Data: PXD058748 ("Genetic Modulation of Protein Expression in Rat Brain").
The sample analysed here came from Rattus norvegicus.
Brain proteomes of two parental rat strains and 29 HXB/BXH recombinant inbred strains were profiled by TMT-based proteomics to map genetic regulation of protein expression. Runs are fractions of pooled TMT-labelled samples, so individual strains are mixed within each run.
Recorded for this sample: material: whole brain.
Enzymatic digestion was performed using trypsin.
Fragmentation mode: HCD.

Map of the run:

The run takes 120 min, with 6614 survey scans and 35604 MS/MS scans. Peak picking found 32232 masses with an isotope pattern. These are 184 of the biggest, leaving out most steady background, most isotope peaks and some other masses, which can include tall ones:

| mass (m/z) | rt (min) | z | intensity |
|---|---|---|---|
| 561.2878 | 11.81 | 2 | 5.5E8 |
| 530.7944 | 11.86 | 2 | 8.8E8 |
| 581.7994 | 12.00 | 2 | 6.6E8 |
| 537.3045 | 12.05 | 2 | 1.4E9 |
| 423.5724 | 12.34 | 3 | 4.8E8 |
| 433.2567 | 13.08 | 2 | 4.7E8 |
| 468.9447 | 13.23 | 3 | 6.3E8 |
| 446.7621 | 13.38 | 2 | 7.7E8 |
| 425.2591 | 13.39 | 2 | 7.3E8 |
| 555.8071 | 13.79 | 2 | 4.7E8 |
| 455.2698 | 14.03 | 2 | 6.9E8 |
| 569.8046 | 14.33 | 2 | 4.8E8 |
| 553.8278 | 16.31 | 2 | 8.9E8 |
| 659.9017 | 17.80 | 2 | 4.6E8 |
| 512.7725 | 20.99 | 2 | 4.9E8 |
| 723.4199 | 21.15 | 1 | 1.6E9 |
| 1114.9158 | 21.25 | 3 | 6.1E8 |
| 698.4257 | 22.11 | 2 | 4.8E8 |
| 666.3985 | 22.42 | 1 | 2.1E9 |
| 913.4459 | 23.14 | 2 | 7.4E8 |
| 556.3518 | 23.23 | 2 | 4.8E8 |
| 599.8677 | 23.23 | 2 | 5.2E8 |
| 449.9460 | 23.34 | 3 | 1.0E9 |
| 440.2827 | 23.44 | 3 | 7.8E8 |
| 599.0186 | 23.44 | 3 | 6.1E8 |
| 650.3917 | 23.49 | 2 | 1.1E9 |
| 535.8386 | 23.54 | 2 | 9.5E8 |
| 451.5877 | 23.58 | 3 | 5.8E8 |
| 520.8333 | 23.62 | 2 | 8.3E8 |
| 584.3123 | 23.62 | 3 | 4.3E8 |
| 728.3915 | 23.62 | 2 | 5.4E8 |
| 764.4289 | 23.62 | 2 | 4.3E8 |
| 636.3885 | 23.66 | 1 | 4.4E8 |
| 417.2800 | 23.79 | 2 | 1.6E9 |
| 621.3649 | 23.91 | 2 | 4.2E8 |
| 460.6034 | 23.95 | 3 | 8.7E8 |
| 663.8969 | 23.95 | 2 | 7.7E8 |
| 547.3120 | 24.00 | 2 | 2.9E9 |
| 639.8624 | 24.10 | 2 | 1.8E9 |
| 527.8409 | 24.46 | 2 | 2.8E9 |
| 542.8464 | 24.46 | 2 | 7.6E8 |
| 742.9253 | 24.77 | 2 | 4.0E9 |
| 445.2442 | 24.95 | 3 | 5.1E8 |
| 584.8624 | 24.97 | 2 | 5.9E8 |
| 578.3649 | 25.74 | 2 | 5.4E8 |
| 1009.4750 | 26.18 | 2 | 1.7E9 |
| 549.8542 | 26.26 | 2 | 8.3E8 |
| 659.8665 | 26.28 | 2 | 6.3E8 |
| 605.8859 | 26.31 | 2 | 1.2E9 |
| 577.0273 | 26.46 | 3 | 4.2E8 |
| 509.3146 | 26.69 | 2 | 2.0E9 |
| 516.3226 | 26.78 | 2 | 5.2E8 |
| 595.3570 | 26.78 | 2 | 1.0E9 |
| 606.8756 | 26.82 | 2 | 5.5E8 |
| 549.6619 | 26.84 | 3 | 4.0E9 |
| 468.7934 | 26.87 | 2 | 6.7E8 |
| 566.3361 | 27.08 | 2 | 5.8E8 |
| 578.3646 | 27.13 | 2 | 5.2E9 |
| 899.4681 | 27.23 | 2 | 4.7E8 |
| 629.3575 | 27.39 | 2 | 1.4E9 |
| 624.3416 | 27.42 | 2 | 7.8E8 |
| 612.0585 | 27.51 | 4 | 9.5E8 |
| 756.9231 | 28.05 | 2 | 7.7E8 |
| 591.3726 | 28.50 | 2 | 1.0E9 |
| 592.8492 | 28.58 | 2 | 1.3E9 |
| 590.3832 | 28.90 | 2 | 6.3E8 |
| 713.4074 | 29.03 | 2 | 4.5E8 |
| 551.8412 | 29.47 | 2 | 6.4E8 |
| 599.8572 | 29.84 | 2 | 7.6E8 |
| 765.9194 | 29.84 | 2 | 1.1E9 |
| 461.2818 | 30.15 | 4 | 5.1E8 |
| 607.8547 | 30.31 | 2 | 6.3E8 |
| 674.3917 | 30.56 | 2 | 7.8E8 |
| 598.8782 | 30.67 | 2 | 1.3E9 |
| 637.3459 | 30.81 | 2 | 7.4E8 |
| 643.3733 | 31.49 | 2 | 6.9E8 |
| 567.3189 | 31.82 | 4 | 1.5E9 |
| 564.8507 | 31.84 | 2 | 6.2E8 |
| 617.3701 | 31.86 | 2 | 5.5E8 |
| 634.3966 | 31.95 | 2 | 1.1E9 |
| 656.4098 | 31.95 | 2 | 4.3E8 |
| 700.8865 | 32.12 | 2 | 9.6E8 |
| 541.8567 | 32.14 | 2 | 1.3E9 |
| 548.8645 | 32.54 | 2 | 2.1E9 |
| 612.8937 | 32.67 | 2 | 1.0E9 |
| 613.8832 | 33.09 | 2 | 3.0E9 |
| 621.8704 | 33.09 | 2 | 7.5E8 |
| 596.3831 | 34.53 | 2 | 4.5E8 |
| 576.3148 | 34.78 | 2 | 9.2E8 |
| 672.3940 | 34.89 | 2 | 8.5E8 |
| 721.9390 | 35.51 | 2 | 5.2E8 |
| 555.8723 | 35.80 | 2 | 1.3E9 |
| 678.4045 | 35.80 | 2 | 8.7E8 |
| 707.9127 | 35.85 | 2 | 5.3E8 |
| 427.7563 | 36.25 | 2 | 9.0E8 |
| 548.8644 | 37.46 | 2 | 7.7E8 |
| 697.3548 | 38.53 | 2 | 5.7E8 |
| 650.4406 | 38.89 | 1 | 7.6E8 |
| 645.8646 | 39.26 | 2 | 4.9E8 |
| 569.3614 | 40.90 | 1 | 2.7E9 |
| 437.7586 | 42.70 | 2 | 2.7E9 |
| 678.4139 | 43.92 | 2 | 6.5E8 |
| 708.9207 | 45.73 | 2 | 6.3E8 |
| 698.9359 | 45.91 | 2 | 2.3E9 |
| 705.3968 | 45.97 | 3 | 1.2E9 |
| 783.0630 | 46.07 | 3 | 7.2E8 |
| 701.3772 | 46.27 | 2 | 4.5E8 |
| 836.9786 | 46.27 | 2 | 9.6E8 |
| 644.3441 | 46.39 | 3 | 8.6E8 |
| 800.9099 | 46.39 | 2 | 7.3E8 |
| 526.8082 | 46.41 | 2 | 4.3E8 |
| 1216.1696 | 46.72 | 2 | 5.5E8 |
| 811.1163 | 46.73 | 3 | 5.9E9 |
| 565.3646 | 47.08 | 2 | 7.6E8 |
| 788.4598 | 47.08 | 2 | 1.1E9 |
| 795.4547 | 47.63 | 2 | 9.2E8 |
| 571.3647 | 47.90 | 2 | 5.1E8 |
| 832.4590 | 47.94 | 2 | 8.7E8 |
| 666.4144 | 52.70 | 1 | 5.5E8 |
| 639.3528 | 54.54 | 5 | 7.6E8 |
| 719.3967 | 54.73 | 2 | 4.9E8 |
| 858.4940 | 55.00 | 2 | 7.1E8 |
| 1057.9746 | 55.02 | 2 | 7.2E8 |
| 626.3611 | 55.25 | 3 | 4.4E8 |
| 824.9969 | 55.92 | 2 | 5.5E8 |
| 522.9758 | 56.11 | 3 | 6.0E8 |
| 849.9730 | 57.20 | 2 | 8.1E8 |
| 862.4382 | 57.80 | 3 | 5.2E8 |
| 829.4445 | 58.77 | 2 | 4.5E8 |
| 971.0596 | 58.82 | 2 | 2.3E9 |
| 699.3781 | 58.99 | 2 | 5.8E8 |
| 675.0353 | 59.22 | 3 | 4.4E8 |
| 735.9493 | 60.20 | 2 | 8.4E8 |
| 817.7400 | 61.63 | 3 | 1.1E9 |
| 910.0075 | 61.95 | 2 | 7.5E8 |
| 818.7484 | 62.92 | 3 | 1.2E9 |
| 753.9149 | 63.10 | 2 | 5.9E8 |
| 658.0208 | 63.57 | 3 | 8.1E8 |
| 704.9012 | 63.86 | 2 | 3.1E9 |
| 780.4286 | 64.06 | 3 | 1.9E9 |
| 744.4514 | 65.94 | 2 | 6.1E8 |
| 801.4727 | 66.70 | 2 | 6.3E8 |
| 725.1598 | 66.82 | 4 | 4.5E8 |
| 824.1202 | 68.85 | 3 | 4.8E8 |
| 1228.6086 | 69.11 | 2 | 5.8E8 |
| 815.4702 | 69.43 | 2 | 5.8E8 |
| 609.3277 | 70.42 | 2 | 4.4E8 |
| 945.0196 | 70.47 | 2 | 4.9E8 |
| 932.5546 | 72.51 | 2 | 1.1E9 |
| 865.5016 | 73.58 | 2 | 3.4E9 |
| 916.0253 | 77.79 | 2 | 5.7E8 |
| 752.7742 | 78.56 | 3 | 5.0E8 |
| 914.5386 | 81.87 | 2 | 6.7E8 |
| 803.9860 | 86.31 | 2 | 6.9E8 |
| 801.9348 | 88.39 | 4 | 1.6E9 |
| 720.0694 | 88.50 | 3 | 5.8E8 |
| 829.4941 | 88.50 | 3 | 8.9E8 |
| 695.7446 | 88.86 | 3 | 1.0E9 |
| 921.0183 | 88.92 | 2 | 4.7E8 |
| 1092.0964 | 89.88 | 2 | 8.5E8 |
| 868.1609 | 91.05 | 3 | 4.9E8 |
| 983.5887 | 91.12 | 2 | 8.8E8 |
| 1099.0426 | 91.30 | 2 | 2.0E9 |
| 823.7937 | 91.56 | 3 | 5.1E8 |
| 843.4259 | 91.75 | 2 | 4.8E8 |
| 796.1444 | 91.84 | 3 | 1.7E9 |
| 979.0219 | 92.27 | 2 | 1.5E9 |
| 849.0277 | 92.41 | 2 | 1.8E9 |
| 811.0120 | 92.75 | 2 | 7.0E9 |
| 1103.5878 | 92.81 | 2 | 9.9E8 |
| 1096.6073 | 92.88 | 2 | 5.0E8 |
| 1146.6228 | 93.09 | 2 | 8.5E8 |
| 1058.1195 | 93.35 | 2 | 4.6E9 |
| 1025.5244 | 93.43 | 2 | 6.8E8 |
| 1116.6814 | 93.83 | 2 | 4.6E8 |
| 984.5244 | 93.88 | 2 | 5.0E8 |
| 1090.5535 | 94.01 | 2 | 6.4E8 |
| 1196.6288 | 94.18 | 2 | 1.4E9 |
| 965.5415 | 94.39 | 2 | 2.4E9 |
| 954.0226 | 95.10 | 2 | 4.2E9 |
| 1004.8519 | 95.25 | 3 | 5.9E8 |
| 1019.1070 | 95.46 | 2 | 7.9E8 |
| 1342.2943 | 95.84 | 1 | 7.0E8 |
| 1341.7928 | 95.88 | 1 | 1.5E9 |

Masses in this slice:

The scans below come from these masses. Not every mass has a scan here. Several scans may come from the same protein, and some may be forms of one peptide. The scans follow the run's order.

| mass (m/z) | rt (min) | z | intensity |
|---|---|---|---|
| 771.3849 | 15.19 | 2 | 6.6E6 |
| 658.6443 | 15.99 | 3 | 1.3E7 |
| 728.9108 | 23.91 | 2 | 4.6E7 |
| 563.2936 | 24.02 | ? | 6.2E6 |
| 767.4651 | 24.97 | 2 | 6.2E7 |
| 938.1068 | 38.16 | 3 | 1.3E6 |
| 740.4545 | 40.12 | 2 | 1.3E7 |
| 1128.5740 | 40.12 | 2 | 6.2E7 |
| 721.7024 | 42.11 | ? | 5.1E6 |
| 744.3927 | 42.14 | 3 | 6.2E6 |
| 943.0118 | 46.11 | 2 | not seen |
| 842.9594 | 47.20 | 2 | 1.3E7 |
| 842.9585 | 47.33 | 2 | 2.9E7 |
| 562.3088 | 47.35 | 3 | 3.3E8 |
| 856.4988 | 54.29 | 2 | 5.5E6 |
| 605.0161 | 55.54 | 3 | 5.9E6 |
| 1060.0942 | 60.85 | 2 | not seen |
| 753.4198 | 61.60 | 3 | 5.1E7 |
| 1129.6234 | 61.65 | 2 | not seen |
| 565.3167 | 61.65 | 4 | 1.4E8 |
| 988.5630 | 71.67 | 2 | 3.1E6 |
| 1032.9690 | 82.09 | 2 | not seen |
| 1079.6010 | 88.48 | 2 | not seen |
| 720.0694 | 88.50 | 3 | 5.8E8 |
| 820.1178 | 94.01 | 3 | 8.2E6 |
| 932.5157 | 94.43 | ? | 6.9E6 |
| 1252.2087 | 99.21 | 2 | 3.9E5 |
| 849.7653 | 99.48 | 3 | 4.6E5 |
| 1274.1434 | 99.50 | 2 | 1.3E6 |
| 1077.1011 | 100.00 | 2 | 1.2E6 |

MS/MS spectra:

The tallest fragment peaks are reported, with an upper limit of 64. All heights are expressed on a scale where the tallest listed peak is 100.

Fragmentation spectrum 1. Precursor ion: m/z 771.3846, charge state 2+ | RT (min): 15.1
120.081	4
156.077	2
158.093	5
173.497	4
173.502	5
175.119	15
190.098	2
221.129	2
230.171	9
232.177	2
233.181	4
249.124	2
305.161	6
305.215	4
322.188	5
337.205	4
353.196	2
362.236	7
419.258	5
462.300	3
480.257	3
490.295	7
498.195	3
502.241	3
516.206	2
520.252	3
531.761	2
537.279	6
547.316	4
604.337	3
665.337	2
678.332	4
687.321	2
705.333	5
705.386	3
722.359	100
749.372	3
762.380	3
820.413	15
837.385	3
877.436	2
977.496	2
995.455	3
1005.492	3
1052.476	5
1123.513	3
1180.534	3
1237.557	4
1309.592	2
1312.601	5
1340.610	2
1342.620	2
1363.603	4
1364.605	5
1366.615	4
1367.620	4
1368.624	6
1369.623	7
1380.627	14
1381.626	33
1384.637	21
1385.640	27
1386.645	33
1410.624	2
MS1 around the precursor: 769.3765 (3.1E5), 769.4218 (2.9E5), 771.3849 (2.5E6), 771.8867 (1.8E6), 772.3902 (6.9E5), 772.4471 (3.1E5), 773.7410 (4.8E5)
Peaks accounted for: 175.119 = y1; 322.188 = y2; 480.257 = y4; 537.279 = y5; 665.337 = y6; 722.359 = y7; 837.385 = y8; 995.455 = y10; 1052.476 = y11; 1123.513 = y12; 1180.534 = y13; 362.236 = b1; 419.258 = b2; 490.295 = b3; 547.316 = b4; 604.337 = b5; 705.386 = b6; 820.413 = b7; 877.436 = b8; 1005.492 = b9; 158.093 = y1-17; 305.161 = y2-17; 520.252 = y5-17; 705.333 = y7-17; 462.300 = a3; 977.496 = a9; 762.380 = p-18^2+; 221.129 = internal-TF-28; 249.124 = internal-TF; 120.081 = imm(F); 305.215 = intact tag
Leading candidate: [TMTpro]-GGAGGTDGQGGTFR [confident, 99%]
From: DnaJ (Hsp40) homolog, subfamily B, member 4 (Dnajb4, A0A9K3Y755)

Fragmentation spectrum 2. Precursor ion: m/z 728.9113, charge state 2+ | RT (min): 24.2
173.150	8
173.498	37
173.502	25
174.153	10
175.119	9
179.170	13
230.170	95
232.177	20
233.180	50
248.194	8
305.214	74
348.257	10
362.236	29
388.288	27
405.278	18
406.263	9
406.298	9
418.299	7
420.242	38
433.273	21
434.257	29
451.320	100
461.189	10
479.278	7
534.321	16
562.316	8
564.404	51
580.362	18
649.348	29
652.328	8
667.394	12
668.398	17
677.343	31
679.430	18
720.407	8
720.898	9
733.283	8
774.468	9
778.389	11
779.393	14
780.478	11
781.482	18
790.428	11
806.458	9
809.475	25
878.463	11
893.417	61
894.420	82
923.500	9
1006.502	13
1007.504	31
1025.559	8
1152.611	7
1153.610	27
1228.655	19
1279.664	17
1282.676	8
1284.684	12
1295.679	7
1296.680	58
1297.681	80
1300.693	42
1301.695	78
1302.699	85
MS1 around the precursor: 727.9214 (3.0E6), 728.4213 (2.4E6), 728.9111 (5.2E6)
Peaks accounted for: 451.320 = y1; 564.404 = y2; 679.430 = y3; 923.500 = y5; 362.236 = b1; 433.273 = b2; 534.321 = b3; 649.348 = b4; 778.389 = b5; 893.417 = b6; 1006.502 = b7; 405.278 = a2; 305.214 = intact tag
Leading candidate: [TMTpro]-GATDEDIK[TMTpro] [confident, 99%]
From: DnaJ (Hsp40) homolog, subfamily B, member 4 (Dnajb4, A0A9K3Y755)

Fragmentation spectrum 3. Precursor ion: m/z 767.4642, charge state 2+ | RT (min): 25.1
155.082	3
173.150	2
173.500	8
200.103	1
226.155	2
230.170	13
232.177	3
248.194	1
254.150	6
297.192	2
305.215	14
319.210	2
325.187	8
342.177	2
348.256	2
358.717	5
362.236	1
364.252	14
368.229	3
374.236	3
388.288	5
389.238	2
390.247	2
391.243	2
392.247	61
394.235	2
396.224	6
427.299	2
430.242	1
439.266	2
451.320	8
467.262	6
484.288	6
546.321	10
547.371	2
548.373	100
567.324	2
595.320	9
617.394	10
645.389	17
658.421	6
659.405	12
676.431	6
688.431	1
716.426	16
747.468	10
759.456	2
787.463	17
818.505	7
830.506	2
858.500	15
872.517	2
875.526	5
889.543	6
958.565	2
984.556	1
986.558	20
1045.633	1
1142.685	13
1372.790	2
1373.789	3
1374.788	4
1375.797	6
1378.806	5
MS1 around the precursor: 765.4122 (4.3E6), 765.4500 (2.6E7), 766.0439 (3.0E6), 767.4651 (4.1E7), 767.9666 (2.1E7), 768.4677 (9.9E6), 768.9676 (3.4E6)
Peaks accounted for: 451.320 = y1; 548.373 = y2; 676.431 = y3; 747.468 = y4; 818.505 = y5; 889.543 = y6; 1045.633 = y8; 1142.685 = y9; 392.247 = b1; 546.321 = b3; 645.389 = b4; 716.426 = b5; 787.463 = b6; 858.500 = b7; 986.558 = b8; 658.421 = y3-18; 659.405 = y3-17; 872.517 = y6-17; 364.252 = a1; 617.394 = a4; 688.431 = a5; 830.506 = a7; 958.565 = a8; 155.082 = internal-PG; 200.103 = internal-AQ; 254.150 = internal-PGV; 325.187 = internal-PGVA; 342.177 = internal-AAAQ; 396.224 = internal-PGVAA; 467.262 = internal-PGVAAA; 305.215 = intact tag
Leading candidate: [TMTpro]-SPGVAAAQPK[TMTpro] [confident, 99%]
From: Electrogenic aspartate/glutamate antiporter SLC25A12, mitochondrial (Slc25a12, F1LX07)

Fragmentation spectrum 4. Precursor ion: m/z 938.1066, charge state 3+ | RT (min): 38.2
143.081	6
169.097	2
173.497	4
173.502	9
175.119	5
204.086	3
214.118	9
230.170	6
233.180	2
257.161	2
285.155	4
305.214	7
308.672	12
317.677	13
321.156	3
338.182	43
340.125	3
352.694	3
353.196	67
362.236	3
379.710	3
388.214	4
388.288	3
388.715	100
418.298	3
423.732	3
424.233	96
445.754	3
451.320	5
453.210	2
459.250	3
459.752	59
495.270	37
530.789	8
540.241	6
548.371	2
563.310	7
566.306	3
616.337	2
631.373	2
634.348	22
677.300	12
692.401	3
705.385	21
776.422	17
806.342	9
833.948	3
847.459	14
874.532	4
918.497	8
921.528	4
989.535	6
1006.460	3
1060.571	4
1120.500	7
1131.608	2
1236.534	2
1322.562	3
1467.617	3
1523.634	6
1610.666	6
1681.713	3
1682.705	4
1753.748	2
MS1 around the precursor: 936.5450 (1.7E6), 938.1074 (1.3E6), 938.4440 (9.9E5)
Peaks accounted for: 175.119 = y1; 338.182 = y2; 453.210 = y3; 540.241 = y4; 677.300 = y5; 806.342 = y6; 1006.460 = y8; 1120.500 = y9; 1322.562 = y11; 1523.634 = y14; 1610.666 = y15; 1681.713 = y16; 362.236 = b1; 563.310 = b4; 634.348 = b5; 705.385 = b6; 776.422 = b7; 847.459 = b8; 918.497 = b9; 989.535 = b10; 1060.571 = b11; 1131.608 = b12; 321.156 = y2-17; 616.337 = b5-18; 214.118 = internal-AAA; 285.155 = internal-AAAA; 340.125 = internal-HSD; 305.214 = intact tag; 1682.705 = y16 M+1
Leading candidate: [TMTpro]-GGGSAAAAAAAAASGGSSDNSIEHSDYR [confident, 99%]
From: Pre B-cell leukemia transcription factor 3 (Predicted) (Pbx3, A6JUC0)

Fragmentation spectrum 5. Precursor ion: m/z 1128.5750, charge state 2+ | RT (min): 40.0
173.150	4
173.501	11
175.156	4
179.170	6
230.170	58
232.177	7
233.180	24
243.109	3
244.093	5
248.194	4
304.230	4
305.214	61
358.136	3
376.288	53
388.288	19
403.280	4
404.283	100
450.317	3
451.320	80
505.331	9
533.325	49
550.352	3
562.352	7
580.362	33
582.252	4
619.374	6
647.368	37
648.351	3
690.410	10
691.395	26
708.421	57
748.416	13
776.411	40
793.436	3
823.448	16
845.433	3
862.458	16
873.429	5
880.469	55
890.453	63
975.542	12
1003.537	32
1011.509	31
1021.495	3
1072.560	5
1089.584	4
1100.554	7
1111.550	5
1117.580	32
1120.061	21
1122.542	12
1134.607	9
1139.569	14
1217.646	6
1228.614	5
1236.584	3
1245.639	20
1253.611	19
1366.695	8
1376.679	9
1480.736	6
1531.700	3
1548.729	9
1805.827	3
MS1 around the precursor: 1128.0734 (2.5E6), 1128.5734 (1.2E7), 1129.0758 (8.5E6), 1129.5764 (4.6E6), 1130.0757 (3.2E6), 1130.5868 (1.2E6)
Peaks accounted for: 451.320 = y1; 580.362 = y2; 708.421 = y3; 823.448 = y4; 880.469 = y5; 1011.509 = y6; 1139.569 = y7; 1253.611 = y8; 1366.695 = y9; 1480.736 = y10; 404.283 = b1; 533.325 = b2; 647.368 = b3; 776.411 = b4; 890.453 = b5; 1003.537 = b6; 1117.580 = b7; 1245.639 = b8; 1376.679 = b9; 1548.729 = b11; 1805.827 = b13; 562.352 = y2-18; 690.410 = y3-18; 691.395 = y3-17; 862.458 = y5-18; 1122.542 = y7-17; 1236.584 = y8-17; 873.429 = b5-17; 1100.554 = b7-17; 1228.614 = b8-17; 1531.700 = b11-17; 376.288 = a1; 505.331 = a2; 619.374 = a3; 748.416 = a4; 975.542 = a6; 1089.584 = a7; 1217.646 = a8; 1120.061 = p-17^2+; 243.109 = internal-NQ; 244.093 = internal-EN; 358.136 = internal-NEN; 305.214 = intact tag
Leading candidate: [TMTpro]-VENENLNQMGDQEK[TMTpro] [confident, 99%]
From: Metabotropic glycine receptor (Gpr158, D4A6L0)

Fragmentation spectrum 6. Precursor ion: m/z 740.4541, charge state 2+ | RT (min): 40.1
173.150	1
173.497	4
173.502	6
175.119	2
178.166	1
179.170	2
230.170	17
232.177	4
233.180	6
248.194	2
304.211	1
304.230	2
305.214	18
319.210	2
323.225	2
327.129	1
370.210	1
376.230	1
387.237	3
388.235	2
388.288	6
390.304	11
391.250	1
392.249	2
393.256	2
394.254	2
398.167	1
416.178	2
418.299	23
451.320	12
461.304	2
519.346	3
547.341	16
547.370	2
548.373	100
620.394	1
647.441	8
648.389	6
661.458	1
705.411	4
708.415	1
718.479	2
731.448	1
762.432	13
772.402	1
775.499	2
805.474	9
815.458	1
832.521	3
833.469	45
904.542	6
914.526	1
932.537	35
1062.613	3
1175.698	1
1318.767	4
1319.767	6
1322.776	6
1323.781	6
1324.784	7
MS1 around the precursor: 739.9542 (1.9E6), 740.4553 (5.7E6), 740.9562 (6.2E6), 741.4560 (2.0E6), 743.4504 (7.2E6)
Peaks accounted for: 451.320 = y1; 548.373 = y2; 647.441 = y3; 718.479 = y4; 775.499 = y5; 832.521 = y6; 1062.613 = y8; 418.299 = b1; 547.341 = b2; 648.389 = b3; 705.411 = b4; 762.432 = b5; 833.469 = b6; 932.537 = b7; 815.458 = b6-18; 914.526 = b7-18; 390.304 = a1; 519.346 = a2; 620.394 = a3; 805.474 = a6; 904.542 = a7; 731.448 = p-18^2+; 305.214 = intact tag
Leading candidate: [TMTpro]-LETGGAVPK[TMTpro] [confident, 99%]
From: Uncharacterized protein C6orf47 homolog (G4, Q6MG51)

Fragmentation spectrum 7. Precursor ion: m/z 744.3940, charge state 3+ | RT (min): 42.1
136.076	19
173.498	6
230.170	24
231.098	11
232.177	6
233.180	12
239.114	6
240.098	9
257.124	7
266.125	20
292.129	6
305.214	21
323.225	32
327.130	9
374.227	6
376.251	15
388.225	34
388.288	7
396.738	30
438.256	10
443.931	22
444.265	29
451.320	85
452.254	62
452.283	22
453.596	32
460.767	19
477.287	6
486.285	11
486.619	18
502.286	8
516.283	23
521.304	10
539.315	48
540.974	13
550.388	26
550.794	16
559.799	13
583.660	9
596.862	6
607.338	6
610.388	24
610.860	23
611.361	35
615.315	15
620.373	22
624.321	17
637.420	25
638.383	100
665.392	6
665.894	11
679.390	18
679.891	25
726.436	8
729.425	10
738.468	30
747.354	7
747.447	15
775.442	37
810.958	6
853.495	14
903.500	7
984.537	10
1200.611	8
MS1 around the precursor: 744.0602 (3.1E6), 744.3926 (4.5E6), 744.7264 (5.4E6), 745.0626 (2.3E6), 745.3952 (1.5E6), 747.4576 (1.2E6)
Peaks accounted for: 451.320 = y1; 550.388 = y2; 637.420 = y3; 738.468 = y4; 853.495 = y5; 984.537 = y6; 1200.611 = y8; 452.283 = b1; 539.315 = b2; 638.383 = b3; 775.442 = b4; 388.225 = b4^2+; 903.500 = b5; 452.254 = b5^2+; 516.283 = b6^2+; 559.799 = b7^2+; 624.321 = b8^2+; 747.354 = b10^2+; 521.304 = b2-18; 620.373 = b3-18; 550.794 = b7-18^2+; 615.315 = b8-18^2+; 610.388 = a3; 747.447 = a4; 257.124 = internal-QQ; 266.125 = internal-HQ; 305.214 = intact tag
Leading candidate: [TMTpro]-FSVHQQSEMDTSVK[TMTpro] [confident, 99%]
From: Integrin subunit alpha V (Itgav, F1LZX9)

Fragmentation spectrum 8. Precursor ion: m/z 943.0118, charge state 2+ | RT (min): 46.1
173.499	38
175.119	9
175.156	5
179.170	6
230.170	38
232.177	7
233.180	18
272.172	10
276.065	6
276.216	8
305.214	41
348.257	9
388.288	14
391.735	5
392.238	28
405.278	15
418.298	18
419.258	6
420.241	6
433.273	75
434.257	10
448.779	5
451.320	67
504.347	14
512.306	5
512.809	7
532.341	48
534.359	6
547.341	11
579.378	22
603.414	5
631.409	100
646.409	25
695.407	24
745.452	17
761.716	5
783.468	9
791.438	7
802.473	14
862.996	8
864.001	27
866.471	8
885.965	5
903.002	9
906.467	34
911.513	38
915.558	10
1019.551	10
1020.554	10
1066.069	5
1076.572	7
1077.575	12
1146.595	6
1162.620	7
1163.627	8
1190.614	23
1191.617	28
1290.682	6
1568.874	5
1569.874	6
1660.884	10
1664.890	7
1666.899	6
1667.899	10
Peaks accounted for: 451.320 = y1; 695.407 = y3; 866.471 = y5; 433.273 = b1; 532.341 = b2; 631.409 = b3; 791.438 = b4; 906.467 = b5; 1019.551 = b6; 1076.572 = b7; 1190.614 = b8; 534.359 = y2-64; 745.452 = y4-64; 802.473 = y5-64; 915.558 = y6-64; 405.278 = a1; 504.347 = a2; 603.414 = a3; 1162.620 = a8; 276.065 = internal-C[Carbamidomethyl]D; 305.214 = intact tag; 1020.554 = b6 M+1; 1163.627 = a8 M+1; 1191.617 = b8 M+1
Leading candidate: [TMTpro]-QVVC[Carbamidomethyl]DLGNPM[Oxidation]K[TMTpro] [confident, 99%]
From: Integrin subunit alpha V (Itgav, F1LZX9)

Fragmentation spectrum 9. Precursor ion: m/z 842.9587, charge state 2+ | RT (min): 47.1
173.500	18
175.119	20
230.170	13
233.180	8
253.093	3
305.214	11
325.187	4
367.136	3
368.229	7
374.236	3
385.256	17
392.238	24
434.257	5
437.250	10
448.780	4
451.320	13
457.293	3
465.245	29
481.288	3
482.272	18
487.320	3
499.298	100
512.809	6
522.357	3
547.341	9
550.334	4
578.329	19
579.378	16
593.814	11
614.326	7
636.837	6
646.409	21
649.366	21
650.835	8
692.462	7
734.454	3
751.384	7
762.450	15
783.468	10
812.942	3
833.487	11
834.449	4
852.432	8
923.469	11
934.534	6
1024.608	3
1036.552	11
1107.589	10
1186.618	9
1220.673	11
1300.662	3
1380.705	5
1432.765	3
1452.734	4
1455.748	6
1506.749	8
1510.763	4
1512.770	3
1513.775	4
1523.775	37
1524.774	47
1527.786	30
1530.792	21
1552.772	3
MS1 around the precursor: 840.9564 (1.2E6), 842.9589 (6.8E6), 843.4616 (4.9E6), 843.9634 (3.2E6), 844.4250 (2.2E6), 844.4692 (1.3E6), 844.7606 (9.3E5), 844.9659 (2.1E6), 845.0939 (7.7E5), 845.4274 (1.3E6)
Peaks accounted for: 175.119 = y1; 385.256 = y3; 499.298 = y4; 614.326 = y5; 751.384 = y6; 852.432 = y7; 923.469 = y8; 1036.552 = y9; 1107.589 = y10; 1220.673 = y11; 465.245 = b1; 578.329 = b2; 649.366 = b3; 762.450 = b4; 833.487 = b5; 934.534 = b6; 1186.618 = b8; 593.814 = b8^2+; 1300.662 = b9; 650.835 = b9^2+; 368.229 = y3-17; 481.288 = y4-18; 482.272 = y4-17; 437.250 = a1; 550.334 = a2; 734.454 = a4; 834.449 = p-17^2+; 253.093 = internal-HD; 325.187 = internal-NPL; 367.136 = internal-HDN; 305.214 = intact tag
Leading candidate: [TMTpro]-C[Carbamidomethyl]LALATHDNPLR [confident, 99%]
From: Sarcoplasmic/endoplasmic reticulum calcium ATPase 2 (Atp2a2, P11507)

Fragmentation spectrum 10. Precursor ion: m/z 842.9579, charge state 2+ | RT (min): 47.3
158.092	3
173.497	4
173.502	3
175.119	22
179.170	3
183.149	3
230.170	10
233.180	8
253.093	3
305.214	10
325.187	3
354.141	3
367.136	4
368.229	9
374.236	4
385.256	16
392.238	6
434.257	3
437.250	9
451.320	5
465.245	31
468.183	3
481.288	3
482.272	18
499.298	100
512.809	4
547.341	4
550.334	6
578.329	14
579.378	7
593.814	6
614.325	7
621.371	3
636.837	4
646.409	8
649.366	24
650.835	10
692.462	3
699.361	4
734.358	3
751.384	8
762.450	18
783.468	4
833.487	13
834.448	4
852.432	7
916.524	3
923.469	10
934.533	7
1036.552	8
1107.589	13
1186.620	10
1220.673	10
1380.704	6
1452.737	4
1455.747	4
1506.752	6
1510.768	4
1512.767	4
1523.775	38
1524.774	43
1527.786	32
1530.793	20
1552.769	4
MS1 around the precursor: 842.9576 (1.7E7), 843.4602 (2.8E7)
Same precursor as scan 9 and at about the same time. Shared peaks include scan 9's y4, y5, y6, y7, y8, y9, y10 and y11.
Peaks accounted for: 175.119 = y1; 385.256 = y3; 499.298 = y4; 614.325 = y5; 751.384 = y6; 852.432 = y7; 923.469 = y8; 1036.552 = y9; 1107.589 = y10; 1220.673 = y11; 465.245 = b1; 578.329 = b2; 649.366 = b3; 762.450 = b4; 833.487 = b5; 934.533 = b6; 1186.620 = b8; 593.814 = b8^2+; 650.835 = b9^2+; 699.361 = b10^2+; 158.092 = y1-17; 368.229 = y3-17; 481.288 = y4-18; 482.272 = y4-17; 734.358 = y6-17; 916.524 = b6-18; 437.250 = a1; 550.334 = a2; 621.371 = a3; 834.448 = p-17^2+; 253.093 = internal-HD; 325.187 = internal-NPL; 354.141 = internal-THD; 367.136 = internal-HDN; 468.183 = internal-THDN; 305.214 = intact tag
Leading candidate: [TMTpro]-C[Carbamidomethyl]LALATHDNPLR [confident, 99%]
From: Sarcoplasmic/endoplasmic reticulum calcium ATPase 2 (Atp2a2, P11507)

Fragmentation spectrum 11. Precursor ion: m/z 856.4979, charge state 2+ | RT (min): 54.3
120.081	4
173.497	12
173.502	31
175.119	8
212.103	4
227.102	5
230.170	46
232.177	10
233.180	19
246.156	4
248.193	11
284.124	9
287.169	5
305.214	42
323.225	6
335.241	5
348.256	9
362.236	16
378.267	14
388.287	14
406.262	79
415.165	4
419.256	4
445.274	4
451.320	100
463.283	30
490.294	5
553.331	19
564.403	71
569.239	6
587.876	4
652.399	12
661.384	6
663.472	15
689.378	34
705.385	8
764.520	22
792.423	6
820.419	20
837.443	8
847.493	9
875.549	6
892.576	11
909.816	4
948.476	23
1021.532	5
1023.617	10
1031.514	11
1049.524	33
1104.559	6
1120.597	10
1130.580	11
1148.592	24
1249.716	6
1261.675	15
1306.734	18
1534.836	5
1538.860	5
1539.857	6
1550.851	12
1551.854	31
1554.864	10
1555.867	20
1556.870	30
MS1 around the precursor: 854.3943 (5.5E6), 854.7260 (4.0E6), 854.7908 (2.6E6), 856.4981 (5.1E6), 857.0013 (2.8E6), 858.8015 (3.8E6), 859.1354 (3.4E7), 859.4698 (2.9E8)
Peaks accounted for: 451.320 = y1; 564.403 = y2; 663.472 = y3; 764.520 = y4; 892.576 = y5; 1023.617 = y6; 1249.716 = y8; 1306.734 = y9; 406.262 = b1; 463.283 = b2; 689.378 = b4; 820.419 = b5; 948.476 = b6; 1049.524 = b7; 1148.592 = b8; 1261.675 = b9; 875.549 = y5-17; 445.274 = b2-18; 1031.514 = b7-18; 1130.580 = b8-18; 378.267 = a1; 661.384 = a4; 792.423 = a5; 1021.532 = a7; 1120.597 = a8; 847.493 = p-18^2+; 227.102 = internal-PE; 284.124 = internal-GPE; 415.165 = internal-GPEM; 305.214 = intact tag
Leading candidate: [TMTpro]-TGPEMQTVLK[TMTpro] [confident, 99%]
From: Multiple inositol polyphosphate phosphatase 1 (Minpp1, O35217)

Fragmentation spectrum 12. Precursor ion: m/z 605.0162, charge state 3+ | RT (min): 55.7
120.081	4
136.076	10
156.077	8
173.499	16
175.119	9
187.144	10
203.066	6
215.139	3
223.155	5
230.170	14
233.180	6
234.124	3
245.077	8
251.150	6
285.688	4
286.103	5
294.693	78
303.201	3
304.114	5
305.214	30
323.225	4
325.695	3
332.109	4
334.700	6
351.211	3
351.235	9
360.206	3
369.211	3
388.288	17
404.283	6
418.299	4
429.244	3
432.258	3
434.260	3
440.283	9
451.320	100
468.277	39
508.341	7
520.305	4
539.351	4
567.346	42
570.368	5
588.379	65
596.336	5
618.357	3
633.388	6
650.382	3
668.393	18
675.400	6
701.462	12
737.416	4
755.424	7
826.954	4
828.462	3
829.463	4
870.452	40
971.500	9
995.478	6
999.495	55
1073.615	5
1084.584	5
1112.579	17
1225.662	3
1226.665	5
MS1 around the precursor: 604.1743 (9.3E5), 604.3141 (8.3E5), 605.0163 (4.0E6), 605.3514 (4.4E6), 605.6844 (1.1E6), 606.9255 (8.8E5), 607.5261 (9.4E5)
Peaks accounted for: 451.320 = y1; 588.379 = y2; 294.693 = y2^2+; 701.462 = y3; 351.235 = y3^2+; 468.277 = b1; 567.346 = b2; 668.393 = b3; 755.424 = b4; 870.452 = b5; 999.495 = b6; 1112.579 = b7; 1225.662 = b8; 570.368 = y2-18; 650.382 = b3-18; 737.416 = b4-18; 440.283 = a1; 539.351 = a2; 971.500 = a6; 1084.584 = a7; 203.066 = internal-SD; 223.155 = internal-LH-28; 245.077 = internal-DE; 251.150 = internal-LH; 286.103 = internal-TSD-18; 304.114 = internal-TSD; 332.109 = internal-SDE; 136.076 = imm(Y); 305.214 = intact tag
Leading candidate: [TMTpro]-YVTSDELLHK[TMTpro] [confident, 99%]
From: Prickle planar cell polarity protein 2 (Prickle2, A0ABK0LLG8)

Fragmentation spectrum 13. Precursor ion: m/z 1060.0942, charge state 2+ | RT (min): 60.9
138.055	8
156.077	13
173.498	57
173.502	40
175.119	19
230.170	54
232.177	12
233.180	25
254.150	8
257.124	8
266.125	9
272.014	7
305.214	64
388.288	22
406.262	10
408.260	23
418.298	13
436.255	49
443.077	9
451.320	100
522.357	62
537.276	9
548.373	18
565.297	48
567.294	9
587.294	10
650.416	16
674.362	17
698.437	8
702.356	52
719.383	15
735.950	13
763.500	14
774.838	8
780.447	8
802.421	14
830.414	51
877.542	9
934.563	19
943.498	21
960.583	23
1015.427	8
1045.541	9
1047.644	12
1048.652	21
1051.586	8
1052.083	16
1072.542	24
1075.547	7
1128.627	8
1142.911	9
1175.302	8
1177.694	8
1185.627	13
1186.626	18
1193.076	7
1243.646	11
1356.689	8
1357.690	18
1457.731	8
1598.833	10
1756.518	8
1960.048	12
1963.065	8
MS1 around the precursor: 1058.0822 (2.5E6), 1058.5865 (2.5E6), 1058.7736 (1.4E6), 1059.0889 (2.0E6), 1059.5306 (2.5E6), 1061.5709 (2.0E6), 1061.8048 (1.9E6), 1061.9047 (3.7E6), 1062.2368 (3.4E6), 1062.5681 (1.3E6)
Peaks accounted for: 451.320 = y1; 522.357 = y2; 650.416 = y3; 763.500 = y4; 877.542 = y5; 934.563 = y6; 1047.644 = y7; 436.255 = b1; 565.297 = b2; 702.356 = b3; 830.414 = b4; 943.498 = b5; 1072.542 = b6; 1185.627 = b7; 1356.689 = b9; 408.260 = a1; 674.362 = a3; 802.421 = a4; 1051.586 = p-17^2+; 266.125 = internal-HQ; 305.214 = intact tag; 1052.083 = p-17^2+ M+1; 1186.626 = b7 M+1
Leading candidate: [TMTpro]-MEHQLELGNLQAK[TMTpro] [confident, 99%]
From: CAP-Gly domain-containing linker protein 2 (Clip2, O55156)

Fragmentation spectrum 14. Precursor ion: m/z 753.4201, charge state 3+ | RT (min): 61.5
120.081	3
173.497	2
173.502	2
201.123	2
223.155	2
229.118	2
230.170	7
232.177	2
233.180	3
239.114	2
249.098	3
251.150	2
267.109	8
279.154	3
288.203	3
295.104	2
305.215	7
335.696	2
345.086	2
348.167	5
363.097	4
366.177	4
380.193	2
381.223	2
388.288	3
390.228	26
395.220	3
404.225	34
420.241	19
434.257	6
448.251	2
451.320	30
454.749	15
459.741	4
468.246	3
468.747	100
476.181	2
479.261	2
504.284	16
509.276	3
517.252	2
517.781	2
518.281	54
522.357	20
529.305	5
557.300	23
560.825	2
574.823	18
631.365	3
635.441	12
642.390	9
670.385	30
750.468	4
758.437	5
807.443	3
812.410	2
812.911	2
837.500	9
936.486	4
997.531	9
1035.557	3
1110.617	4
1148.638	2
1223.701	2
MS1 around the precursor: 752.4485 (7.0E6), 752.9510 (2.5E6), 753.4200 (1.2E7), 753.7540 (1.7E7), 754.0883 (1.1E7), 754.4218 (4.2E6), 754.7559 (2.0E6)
Peaks accounted for: 451.320 = y1; 522.357 = y2; 635.441 = y3; 750.468 = y4; 837.500 = y5; 997.531 = y6; 1110.617 = y7; 1223.701 = y8; 420.241 = b1; 557.300 = b2; 279.154 = b2^2+; 670.385 = b3; 335.696 = b3^2+; 807.443 = b4; 404.225 = b4^2+; 936.486 = b5; 468.747 = b5^2+; 1035.557 = b6; 518.281 = b6^2+; 1148.638 = b7; 574.823 = b7^2+; 631.365 = b8^2+; 812.410 = b11^2+; 395.220 = b4-18^2+; 459.741 = b5-18^2+; 509.276 = b6-18^2+; 529.305 = a2; 642.390 = a3; 201.123 = internal-EV-28; 223.155 = internal-HL-28; 229.118 = internal-EV; 239.114 = internal-HE-28; 249.098 = internal-HE-18; 251.150 = internal-HL; 267.109 = internal-HE; 345.086 = internal-C[Carbamidomethyl]SD-18; 348.167 = internal-HEV-18; 363.097 = internal-C[Carbamidomethyl]SD; 366.177 = internal-HEV; 380.193 = internal-LHE; 476.181 = internal-LC[Carbamidomethyl]SD; 479.261 = internal-LHEV; 517.252 = internal-HLHE; 305.215 = intact tag; 812.911 = b11^2+ M+1
Leading candidate: [TMTpro]-DHLHEVLLC[Carbamidomethyl]SDLAK[TMTpro] [confident, 99%]
From: MICOS complex subunit Mic25 (Chchd6, D4A7N1)

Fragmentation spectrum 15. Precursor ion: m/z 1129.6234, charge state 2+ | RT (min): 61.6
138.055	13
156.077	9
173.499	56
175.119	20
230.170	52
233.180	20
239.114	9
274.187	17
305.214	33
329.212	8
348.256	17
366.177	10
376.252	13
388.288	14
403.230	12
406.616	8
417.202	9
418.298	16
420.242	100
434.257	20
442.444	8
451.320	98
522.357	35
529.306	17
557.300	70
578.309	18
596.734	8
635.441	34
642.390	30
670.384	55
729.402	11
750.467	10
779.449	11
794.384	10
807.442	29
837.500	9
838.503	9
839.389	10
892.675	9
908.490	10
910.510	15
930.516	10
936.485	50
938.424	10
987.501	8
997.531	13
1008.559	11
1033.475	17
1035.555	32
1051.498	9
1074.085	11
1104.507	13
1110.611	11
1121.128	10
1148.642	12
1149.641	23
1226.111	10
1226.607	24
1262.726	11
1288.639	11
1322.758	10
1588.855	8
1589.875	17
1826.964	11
The same neutral mass as scan 14, in a different charge state and at about the same time. Shared peaks include scan 14's b7, y1, y2, y3, y4, y5, y6 and y7.
Peaks accounted for: 451.320 = y1; 522.357 = y2; 635.441 = y3; 750.467 = y4; 837.500 = y5; 997.531 = y6; 1110.611 = y7; 1322.758 = y9; 1588.855 = y11; 420.242 = b1; 557.300 = b2; 670.384 = b3; 807.442 = b4; 936.485 = b5; 1035.555 = b6; 1148.642 = b7; 529.306 = a2; 642.390 = a3; 779.449 = a4; 908.490 = a5; 366.177 = internal-HEV; 305.214 = intact tag; 838.503 = y5 M+1
Leading candidate: [TMTpro]-DHLHEVLLC[Carbamidomethyl]SDLAK[TMTpro] [confident, 99%]
From: MICOS complex subunit Mic25 (Chchd6, D4A7N1)

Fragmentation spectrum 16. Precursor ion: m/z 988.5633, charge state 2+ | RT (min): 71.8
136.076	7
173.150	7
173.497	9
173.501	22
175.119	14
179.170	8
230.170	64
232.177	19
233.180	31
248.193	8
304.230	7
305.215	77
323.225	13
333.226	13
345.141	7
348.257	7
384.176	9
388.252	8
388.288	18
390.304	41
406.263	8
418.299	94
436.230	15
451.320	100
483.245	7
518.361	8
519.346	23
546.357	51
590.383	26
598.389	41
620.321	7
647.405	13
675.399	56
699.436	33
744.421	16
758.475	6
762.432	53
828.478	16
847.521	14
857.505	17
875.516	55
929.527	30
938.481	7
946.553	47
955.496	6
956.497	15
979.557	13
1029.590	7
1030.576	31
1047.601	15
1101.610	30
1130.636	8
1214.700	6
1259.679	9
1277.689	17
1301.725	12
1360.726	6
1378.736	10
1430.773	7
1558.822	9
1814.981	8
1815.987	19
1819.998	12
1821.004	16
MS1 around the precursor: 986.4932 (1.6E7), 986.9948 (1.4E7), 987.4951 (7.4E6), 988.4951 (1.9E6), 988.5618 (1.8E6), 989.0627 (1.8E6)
Peaks accounted for: 451.320 = y1; 598.389 = y2; 699.436 = y3; 828.478 = y4; 929.527 = y5; 1030.576 = y6; 1101.610 = y7; 1214.700 = y8; 1301.725 = y9; 1430.773 = y10; 1558.822 = y11; 418.299 = b1; 546.357 = b2; 675.399 = b3; 762.432 = b4; 875.516 = b5; 946.553 = b6; 1047.601 = b7; 1277.689 = b9; 1378.736 = b10; 744.421 = b4-18; 857.505 = b5-18; 1029.590 = b7-18; 1130.636 = b8-18; 1259.679 = b9-18; 1360.726 = b10-18; 390.304 = a1; 518.361 = a2; 647.405 = a3; 847.521 = a5; 979.557 = p-18^2+; 345.141 = internal-QES; 305.215 = intact tag
Leading candidate: [TMTpro]-LQESLATTETFK[TMTpro] [confident, 99%]
From: long-chain-fatty-acid--CoA ligase (Slc27a3, A6J6L8)

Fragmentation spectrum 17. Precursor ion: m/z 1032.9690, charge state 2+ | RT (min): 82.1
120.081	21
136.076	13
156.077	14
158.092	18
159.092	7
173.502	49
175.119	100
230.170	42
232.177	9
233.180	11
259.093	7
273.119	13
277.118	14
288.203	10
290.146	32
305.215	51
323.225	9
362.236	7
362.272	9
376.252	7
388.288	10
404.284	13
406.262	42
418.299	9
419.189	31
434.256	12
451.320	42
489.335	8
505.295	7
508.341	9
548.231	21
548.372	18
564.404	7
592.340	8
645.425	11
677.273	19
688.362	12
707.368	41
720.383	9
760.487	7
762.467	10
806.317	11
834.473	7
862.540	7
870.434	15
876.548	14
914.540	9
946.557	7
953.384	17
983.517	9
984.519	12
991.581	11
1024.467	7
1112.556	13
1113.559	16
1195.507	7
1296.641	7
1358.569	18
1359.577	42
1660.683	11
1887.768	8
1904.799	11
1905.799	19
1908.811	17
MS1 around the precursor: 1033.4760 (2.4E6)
Peaks accounted for: 175.119 = y1; 290.146 = y2; 419.189 = y3; 548.231 = y4; 677.273 = y5; 806.317 = y6; 953.384 = y7; 1195.507 = y9; 1358.569 = y10; 406.262 = b1; 592.340 = b2; 707.368 = b3; 870.434 = b4; 983.517 = b5; 1112.556 = b6; 158.092 = y1-17; 273.119 = y2-17; 1024.467 = p-17^2+; 259.093 = internal-EE; 277.118 = internal-EF; 120.081 = imm(F); 136.076 = imm(Y); 159.092 = imm(W); 305.215 = intact tag; 1113.559 = b6 M+1
Leading candidate: [TMTpro]-TWDYLEFEEEEDR [confident, 99%]
From: FKBP-associated protein, isoform CRA_a (Glmn, A6KPI8)

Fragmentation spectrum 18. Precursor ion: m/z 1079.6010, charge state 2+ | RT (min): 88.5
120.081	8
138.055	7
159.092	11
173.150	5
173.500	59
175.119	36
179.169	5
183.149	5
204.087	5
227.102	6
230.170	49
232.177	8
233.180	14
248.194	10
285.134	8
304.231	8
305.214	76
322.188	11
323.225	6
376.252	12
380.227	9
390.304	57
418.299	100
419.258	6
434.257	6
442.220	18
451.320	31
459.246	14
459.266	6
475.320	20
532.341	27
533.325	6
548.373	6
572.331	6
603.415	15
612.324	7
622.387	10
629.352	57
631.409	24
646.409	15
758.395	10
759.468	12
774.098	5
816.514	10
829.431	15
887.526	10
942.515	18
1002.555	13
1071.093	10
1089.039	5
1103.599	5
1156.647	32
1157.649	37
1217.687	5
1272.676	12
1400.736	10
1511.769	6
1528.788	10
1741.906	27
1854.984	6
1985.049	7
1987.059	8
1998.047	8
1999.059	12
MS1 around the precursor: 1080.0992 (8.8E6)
Peaks accounted for: 175.119 = y1; 322.188 = y2; 459.246 = y3; 572.331 = y4; 629.352 = y5; 758.395 = y6; 829.431 = y7; 942.515 = y8; 1156.647 = y10; 418.299 = b1; 475.320 = b2; 532.341 = b3; 631.409 = b4; 759.468 = b5; 887.526 = b6; 1002.555 = b7; 1103.599 = b8; 442.220 = y3-17; 612.324 = y5-17; 390.304 = a1; 603.415 = a4; 1071.093 = p-17^2+; 285.134 = internal-HF; 120.081 = imm(F); 305.214 = intact tag; 1157.649 = y10 M+1
Leading candidate: [TMTpro]-IGGVQQDTILAEGLHFR [confident, 99%]
From: Prohibitin-2 (Phb2, Q5XIH7)

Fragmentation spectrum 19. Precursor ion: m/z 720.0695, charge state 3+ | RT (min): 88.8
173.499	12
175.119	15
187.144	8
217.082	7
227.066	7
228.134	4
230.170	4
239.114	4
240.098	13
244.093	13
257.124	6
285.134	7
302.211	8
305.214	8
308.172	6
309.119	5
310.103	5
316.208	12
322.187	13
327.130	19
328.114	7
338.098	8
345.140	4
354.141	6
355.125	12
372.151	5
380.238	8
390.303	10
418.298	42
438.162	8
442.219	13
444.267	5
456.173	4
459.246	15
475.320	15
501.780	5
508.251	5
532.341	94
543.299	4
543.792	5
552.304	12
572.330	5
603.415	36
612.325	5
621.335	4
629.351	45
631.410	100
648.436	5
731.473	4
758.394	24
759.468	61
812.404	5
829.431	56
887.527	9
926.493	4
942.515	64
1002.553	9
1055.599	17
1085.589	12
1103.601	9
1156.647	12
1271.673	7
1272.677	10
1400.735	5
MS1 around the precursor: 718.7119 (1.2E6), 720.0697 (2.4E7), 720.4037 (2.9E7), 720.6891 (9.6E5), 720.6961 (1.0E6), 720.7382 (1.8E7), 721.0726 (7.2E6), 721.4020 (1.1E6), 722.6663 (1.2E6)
Same neutral mass as scan 18, at another charge and at about the same time. Recurring here: that scan's y2, y3, y4, y5, y6, y7, y8 and y10.
Peaks accounted for: 175.119 = y1; 322.187 = y2; 459.246 = y3; 572.330 = y4; 629.351 = y5; 758.394 = y6; 829.431 = y7; 942.515 = y8; 1055.599 = y9; 1156.647 = y10; 1271.673 = y11; 418.298 = b1; 475.320 = b2; 532.341 = b3; 631.410 = b4; 759.468 = b5; 887.527 = b6; 1002.553 = b7; 1103.601 = b8; 442.219 = y3-17; 612.325 = y5-17; 812.404 = y7-17; 1085.589 = b8-18; 390.303 = a1; 603.415 = a4; 731.473 = a5; 217.082 = internal-DT; 228.134 = internal-VQ; 244.093 = internal-QD; 257.124 = internal-QQ; 285.134 = internal-HF; 308.172 = internal-GLH; 327.130 = internal-QDT-18; 345.140 = internal-QDT; 372.151 = internal-QQD; 305.214 = intact tag; 1272.677 = y11 M+1
Leading candidate: [TMTpro]-IGGVQQDTILAEGLHFR [confident, 99%]
From: Prohibitin-2 (Phb2, Q5XIH7)

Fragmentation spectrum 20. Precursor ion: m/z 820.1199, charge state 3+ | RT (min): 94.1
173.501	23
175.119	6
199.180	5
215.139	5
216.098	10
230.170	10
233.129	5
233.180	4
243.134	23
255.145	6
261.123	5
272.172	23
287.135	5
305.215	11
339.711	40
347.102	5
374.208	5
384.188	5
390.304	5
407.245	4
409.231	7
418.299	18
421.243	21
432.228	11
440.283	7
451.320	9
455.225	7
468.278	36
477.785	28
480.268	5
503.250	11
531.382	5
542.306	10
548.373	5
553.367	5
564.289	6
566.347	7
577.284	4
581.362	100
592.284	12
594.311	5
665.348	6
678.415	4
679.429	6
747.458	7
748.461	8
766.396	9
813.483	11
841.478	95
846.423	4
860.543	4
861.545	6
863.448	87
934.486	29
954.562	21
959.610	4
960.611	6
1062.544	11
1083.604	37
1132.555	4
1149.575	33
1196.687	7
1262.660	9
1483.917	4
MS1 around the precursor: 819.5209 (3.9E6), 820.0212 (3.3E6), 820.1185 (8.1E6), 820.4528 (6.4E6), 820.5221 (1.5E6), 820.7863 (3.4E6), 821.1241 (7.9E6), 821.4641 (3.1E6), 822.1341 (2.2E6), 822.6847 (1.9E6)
Peaks accounted for: 175.119 = y1; 272.172 = y2; 409.231 = y3; 480.268 = y4; 594.311 = y5; 665.348 = y6; 766.396 = y7; 863.448 = y8; 432.228 = y8^2+; 934.486 = y9; 1062.544 = y10; 1149.575 = y11; 1262.660 = y12; 468.278 = b1; 581.362 = b2; 678.415 = b3; 841.478 = b4; 954.562 = b5; 1083.604 = b6; 1196.687 = b7; 255.145 = y2-17; 577.284 = y5-17; 846.423 = y8-17; 1132.555 = y11-17; 440.283 = a1; 553.367 = a2; 813.483 = a4; 215.139 = internal-LE-28; 216.098 = internal-SQ; 233.129 = internal-PY-28; 243.134 = internal-LE; 261.123 = internal-PY; 287.135 = internal-SQA; 374.208 = internal-LPY; 384.188 = internal-SQAP; 455.225 = internal-PTANA; 503.250 = internal-PYLE; 592.284 = internal-PTANAH; 305.215 = intact tag
Leading candidate: [TMTpro]-YLPYLELLSQAPTANAHPR [confident, 99%]
From: Receptor-type tyrosine-protein phosphatase N2 (Ptprn2, Q63475)

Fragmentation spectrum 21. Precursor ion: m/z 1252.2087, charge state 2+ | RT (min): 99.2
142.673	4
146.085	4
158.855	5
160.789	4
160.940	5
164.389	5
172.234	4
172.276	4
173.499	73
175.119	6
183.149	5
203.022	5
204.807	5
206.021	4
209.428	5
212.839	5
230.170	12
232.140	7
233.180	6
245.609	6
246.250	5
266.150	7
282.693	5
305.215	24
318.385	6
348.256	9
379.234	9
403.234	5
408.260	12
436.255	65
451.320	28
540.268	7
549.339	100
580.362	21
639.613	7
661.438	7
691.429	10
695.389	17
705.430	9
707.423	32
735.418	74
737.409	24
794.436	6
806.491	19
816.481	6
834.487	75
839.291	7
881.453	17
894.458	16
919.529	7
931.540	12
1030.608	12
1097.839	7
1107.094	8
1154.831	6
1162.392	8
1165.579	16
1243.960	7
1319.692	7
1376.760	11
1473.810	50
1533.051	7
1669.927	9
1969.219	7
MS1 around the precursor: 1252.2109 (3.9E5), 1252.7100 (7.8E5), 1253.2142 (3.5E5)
Peaks accounted for: 451.320 = y1; 580.362 = y2; 695.389 = y3; 881.453 = y5; 1376.760 = y10; 1473.810 = y11; 737.409 = y11^2+; 1669.927 = y13; 436.255 = b1; 549.339 = b2; 735.418 = b3; 834.487 = b4; 931.540 = b5; 1030.608 = b6; 816.481 = b4-18; 408.260 = a1; 707.423 = a3; 806.491 = a4; 266.150 = internal-PPA; 379.234 = internal-PPAL; 305.215 = intact tag
Leading candidate: [TMTpro]-MLWVPVPPALTLGEDEK[TMTpro] [confident, 99%]
From: Protein-glucosylgalactosylhydroxylysine glucosidase (Pgghg, A6HXL9)

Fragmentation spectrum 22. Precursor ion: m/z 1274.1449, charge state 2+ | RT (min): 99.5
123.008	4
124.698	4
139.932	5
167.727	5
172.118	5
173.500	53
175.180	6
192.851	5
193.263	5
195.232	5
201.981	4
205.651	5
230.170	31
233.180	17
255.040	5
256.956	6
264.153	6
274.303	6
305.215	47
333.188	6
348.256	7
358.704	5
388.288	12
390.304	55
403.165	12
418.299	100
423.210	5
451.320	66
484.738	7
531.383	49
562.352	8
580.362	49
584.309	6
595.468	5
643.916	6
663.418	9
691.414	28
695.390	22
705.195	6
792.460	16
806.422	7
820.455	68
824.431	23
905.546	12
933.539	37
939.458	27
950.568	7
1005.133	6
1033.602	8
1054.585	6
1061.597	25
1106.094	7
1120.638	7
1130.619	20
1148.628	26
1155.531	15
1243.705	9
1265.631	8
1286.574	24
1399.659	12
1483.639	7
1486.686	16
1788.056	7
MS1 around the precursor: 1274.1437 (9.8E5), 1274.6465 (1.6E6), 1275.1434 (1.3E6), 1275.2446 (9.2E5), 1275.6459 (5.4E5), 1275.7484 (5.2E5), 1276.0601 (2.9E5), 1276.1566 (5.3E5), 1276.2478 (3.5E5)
Peaks accounted for: 451.320 = y1; 580.362 = y2; 695.390 = y3; 824.431 = y4; 939.458 = y5; 1155.531 = y7; 1286.574 = y8; 1399.659 = y9; 1486.686 = y10; 418.299 = b1; 531.383 = b2; 691.414 = b3; 820.455 = b4; 933.539 = b5; 1061.597 = b6; 1148.628 = b7; 562.352 = y2-18; 806.422 = y4-18; 1130.619 = b7-18; 1243.705 = b8-18; 390.304 = a1; 663.418 = a3; 792.460 = a4; 905.546 = a5; 1033.602 = a6; 1120.638 = a7; 1265.631 = p-17^2+; 403.165 = internal-LC[Carbamidomethyl]E; 305.215 = intact tag
Leading candidate: [TMTpro]-LLC[Carbamidomethyl]ELQSIMSEDEDEK[TMTpro] [confident, 99%]
From: Swi5-dependent recombination DNA repair protein 1 homolog (Sfr1, Q6TXG9)

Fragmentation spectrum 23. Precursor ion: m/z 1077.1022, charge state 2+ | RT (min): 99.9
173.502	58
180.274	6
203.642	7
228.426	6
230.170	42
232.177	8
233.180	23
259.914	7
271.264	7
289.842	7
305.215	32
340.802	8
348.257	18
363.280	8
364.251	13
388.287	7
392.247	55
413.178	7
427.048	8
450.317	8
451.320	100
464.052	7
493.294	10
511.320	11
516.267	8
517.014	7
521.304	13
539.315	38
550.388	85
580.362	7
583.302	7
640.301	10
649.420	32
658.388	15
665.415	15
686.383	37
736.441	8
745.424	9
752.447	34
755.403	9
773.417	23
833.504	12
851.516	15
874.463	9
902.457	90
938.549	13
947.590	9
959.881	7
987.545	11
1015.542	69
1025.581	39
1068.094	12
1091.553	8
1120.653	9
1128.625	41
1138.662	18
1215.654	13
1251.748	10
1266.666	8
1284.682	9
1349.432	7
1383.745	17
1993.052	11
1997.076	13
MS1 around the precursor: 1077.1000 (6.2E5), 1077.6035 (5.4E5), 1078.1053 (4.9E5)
Peaks accounted for: 451.320 = y1; 550.388 = y2; 665.415 = y3; 752.447 = y4; 851.516 = y5; 938.549 = y6; 1025.581 = y7; 1138.662 = y8; 1251.748 = y9; 392.247 = b1; 539.315 = b2; 686.383 = b3; 773.417 = b4; 902.457 = b5; 1015.542 = b6; 1128.625 = b7; 1215.654 = b8; 833.504 = y5-18; 1120.653 = y8-18; 521.304 = b2-18; 755.403 = b4-18; 1284.682 = b9-18; 1383.745 = b10-18; 364.251 = a1; 511.320 = a2; 658.388 = a3; 745.424 = a4; 874.463 = a5; 987.545 = a6; 1068.094 = p-18^2+; 305.215 = intact tag
Leading candidate: [TMTpro]-SFFSEIISSVSDVK[TMTpro] [confident, 99%]
From: Serine/threonine-protein phosphatase 2A 55 kDa regulatory subunit B gamma isoform (Ppp2r2c, P97888)

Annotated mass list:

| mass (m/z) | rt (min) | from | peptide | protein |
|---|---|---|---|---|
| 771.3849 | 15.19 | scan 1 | [TMTpro]-GGAGGTDGQGGTFR | Dnajb4 |
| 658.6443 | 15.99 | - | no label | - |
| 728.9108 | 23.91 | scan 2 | [TMTpro]-GATDEDIK[TMTpro] | Dnajb4 |
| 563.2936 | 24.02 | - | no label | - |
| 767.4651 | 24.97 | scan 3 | [TMTpro]-SPGVAAAQPK[TMTpro] | Slc25a12 |
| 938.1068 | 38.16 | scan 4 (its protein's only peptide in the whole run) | [TMTpro]-GGGSAAAAAAAAASGGSSDNSIEHSDYR | Pbx3 (rests on one peptide) |
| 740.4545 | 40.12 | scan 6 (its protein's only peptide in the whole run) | [TMTpro]-LETGGAVPK[TMTpro] | G4 (rests on one peptide) |
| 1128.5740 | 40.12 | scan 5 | [TMTpro]-VENENLNQMGDQEK[TMTpro] | Gpr158 |
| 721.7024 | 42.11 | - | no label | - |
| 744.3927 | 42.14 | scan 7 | [TMTpro]-FSVHQQSEMDTSVK[TMTpro] | Itgav |
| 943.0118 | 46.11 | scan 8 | [TMTpro]-QVVC[Carbamidomethyl]DLGNPM[Oxidation]K[TMTpro] | Itgav |
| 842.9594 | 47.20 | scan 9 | [TMTpro]-C[Carbamidomethyl]LALATHDNPLR | Atp2a2 |
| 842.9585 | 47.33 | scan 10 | [TMTpro]-C[Carbamidomethyl]LALATHDNPLR | Atp2a2 |
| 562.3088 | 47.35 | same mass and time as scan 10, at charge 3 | [TMTpro]-C[Carbamidomethyl]LALATHDNPLR | Atp2a2 |
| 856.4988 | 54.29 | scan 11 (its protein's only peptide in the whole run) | [TMTpro]-TGPEMQTVLK[TMTpro] | Minpp1 (rests on one peptide) |
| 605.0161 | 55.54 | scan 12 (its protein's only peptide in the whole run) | [TMTpro]-YVTSDELLHK[TMTpro] | Prickle2 (rests on one peptide) |
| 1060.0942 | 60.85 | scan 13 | [TMTpro]-MEHQLELGNLQAK[TMTpro] | Clip2 |
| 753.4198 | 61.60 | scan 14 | [TMTpro]-DHLHEVLLC[Carbamidomethyl]SDLAK[TMTpro] | Chchd6 |
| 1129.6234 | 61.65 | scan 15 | [TMTpro]-DHLHEVLLC[Carbamidomethyl]SDLAK[TMTpro] | Chchd6 |
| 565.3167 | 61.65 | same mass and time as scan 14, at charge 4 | [TMTpro]-DHLHEVLLC[Carbamidomethyl]SDLAK[TMTpro] | Chchd6 |
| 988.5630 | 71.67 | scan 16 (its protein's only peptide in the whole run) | [TMTpro]-LQESLATTETFK[TMTpro] | Slc27a3 (rests on one peptide) |
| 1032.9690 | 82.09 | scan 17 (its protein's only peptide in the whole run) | [TMTpro]-TWDYLEFEEEEDR | Glmn (rests on one peptide) |
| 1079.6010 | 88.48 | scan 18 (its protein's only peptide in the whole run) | [TMTpro]-IGGVQQDTILAEGLHFR | Phb2 (rests on one peptide) |
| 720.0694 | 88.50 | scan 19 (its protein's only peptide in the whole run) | [TMTpro]-IGGVQQDTILAEGLHFR | Phb2 (rests on one peptide) |
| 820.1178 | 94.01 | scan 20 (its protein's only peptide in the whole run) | [TMTpro]-YLPYLELLSQAPTANAHPR | Ptprn2 (rests on one peptide) |
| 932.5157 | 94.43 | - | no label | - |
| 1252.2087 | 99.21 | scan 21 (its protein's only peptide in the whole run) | [TMTpro]-MLWVPVPPALTLGEDEK[TMTpro] | Pgghg (rests on one peptide) |
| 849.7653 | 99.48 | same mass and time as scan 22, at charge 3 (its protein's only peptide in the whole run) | [TMTpro]-LLC[Carbamidomethyl]ELQSIMSEDEDEK[TMTpro] | Sfr1 (rests on one peptide) |
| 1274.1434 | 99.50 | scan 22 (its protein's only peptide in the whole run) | [TMTpro]-LLC[Carbamidomethyl]ELQSIMSEDEDEK[TMTpro] | Sfr1 (rests on one peptide) |
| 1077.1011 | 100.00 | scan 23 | [TMTpro]-SFFSEIISSVSDVK[TMTpro] | Ppp2r2c |

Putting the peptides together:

- Scans 1 and 2: 2 peptides of DnaJ (Hsp40) homolog, subfamily B, member 4 (Dnajb4, A0A9K3Y755). These scans cover residues 14-21 and 74-87 of its 337 residues.
- Scans 7 and 8: 2 peptides of Integrin subunit alpha V (Itgav, F1LZX9). These scans cover residues 708-718 and 729-742 of its 1043 residues.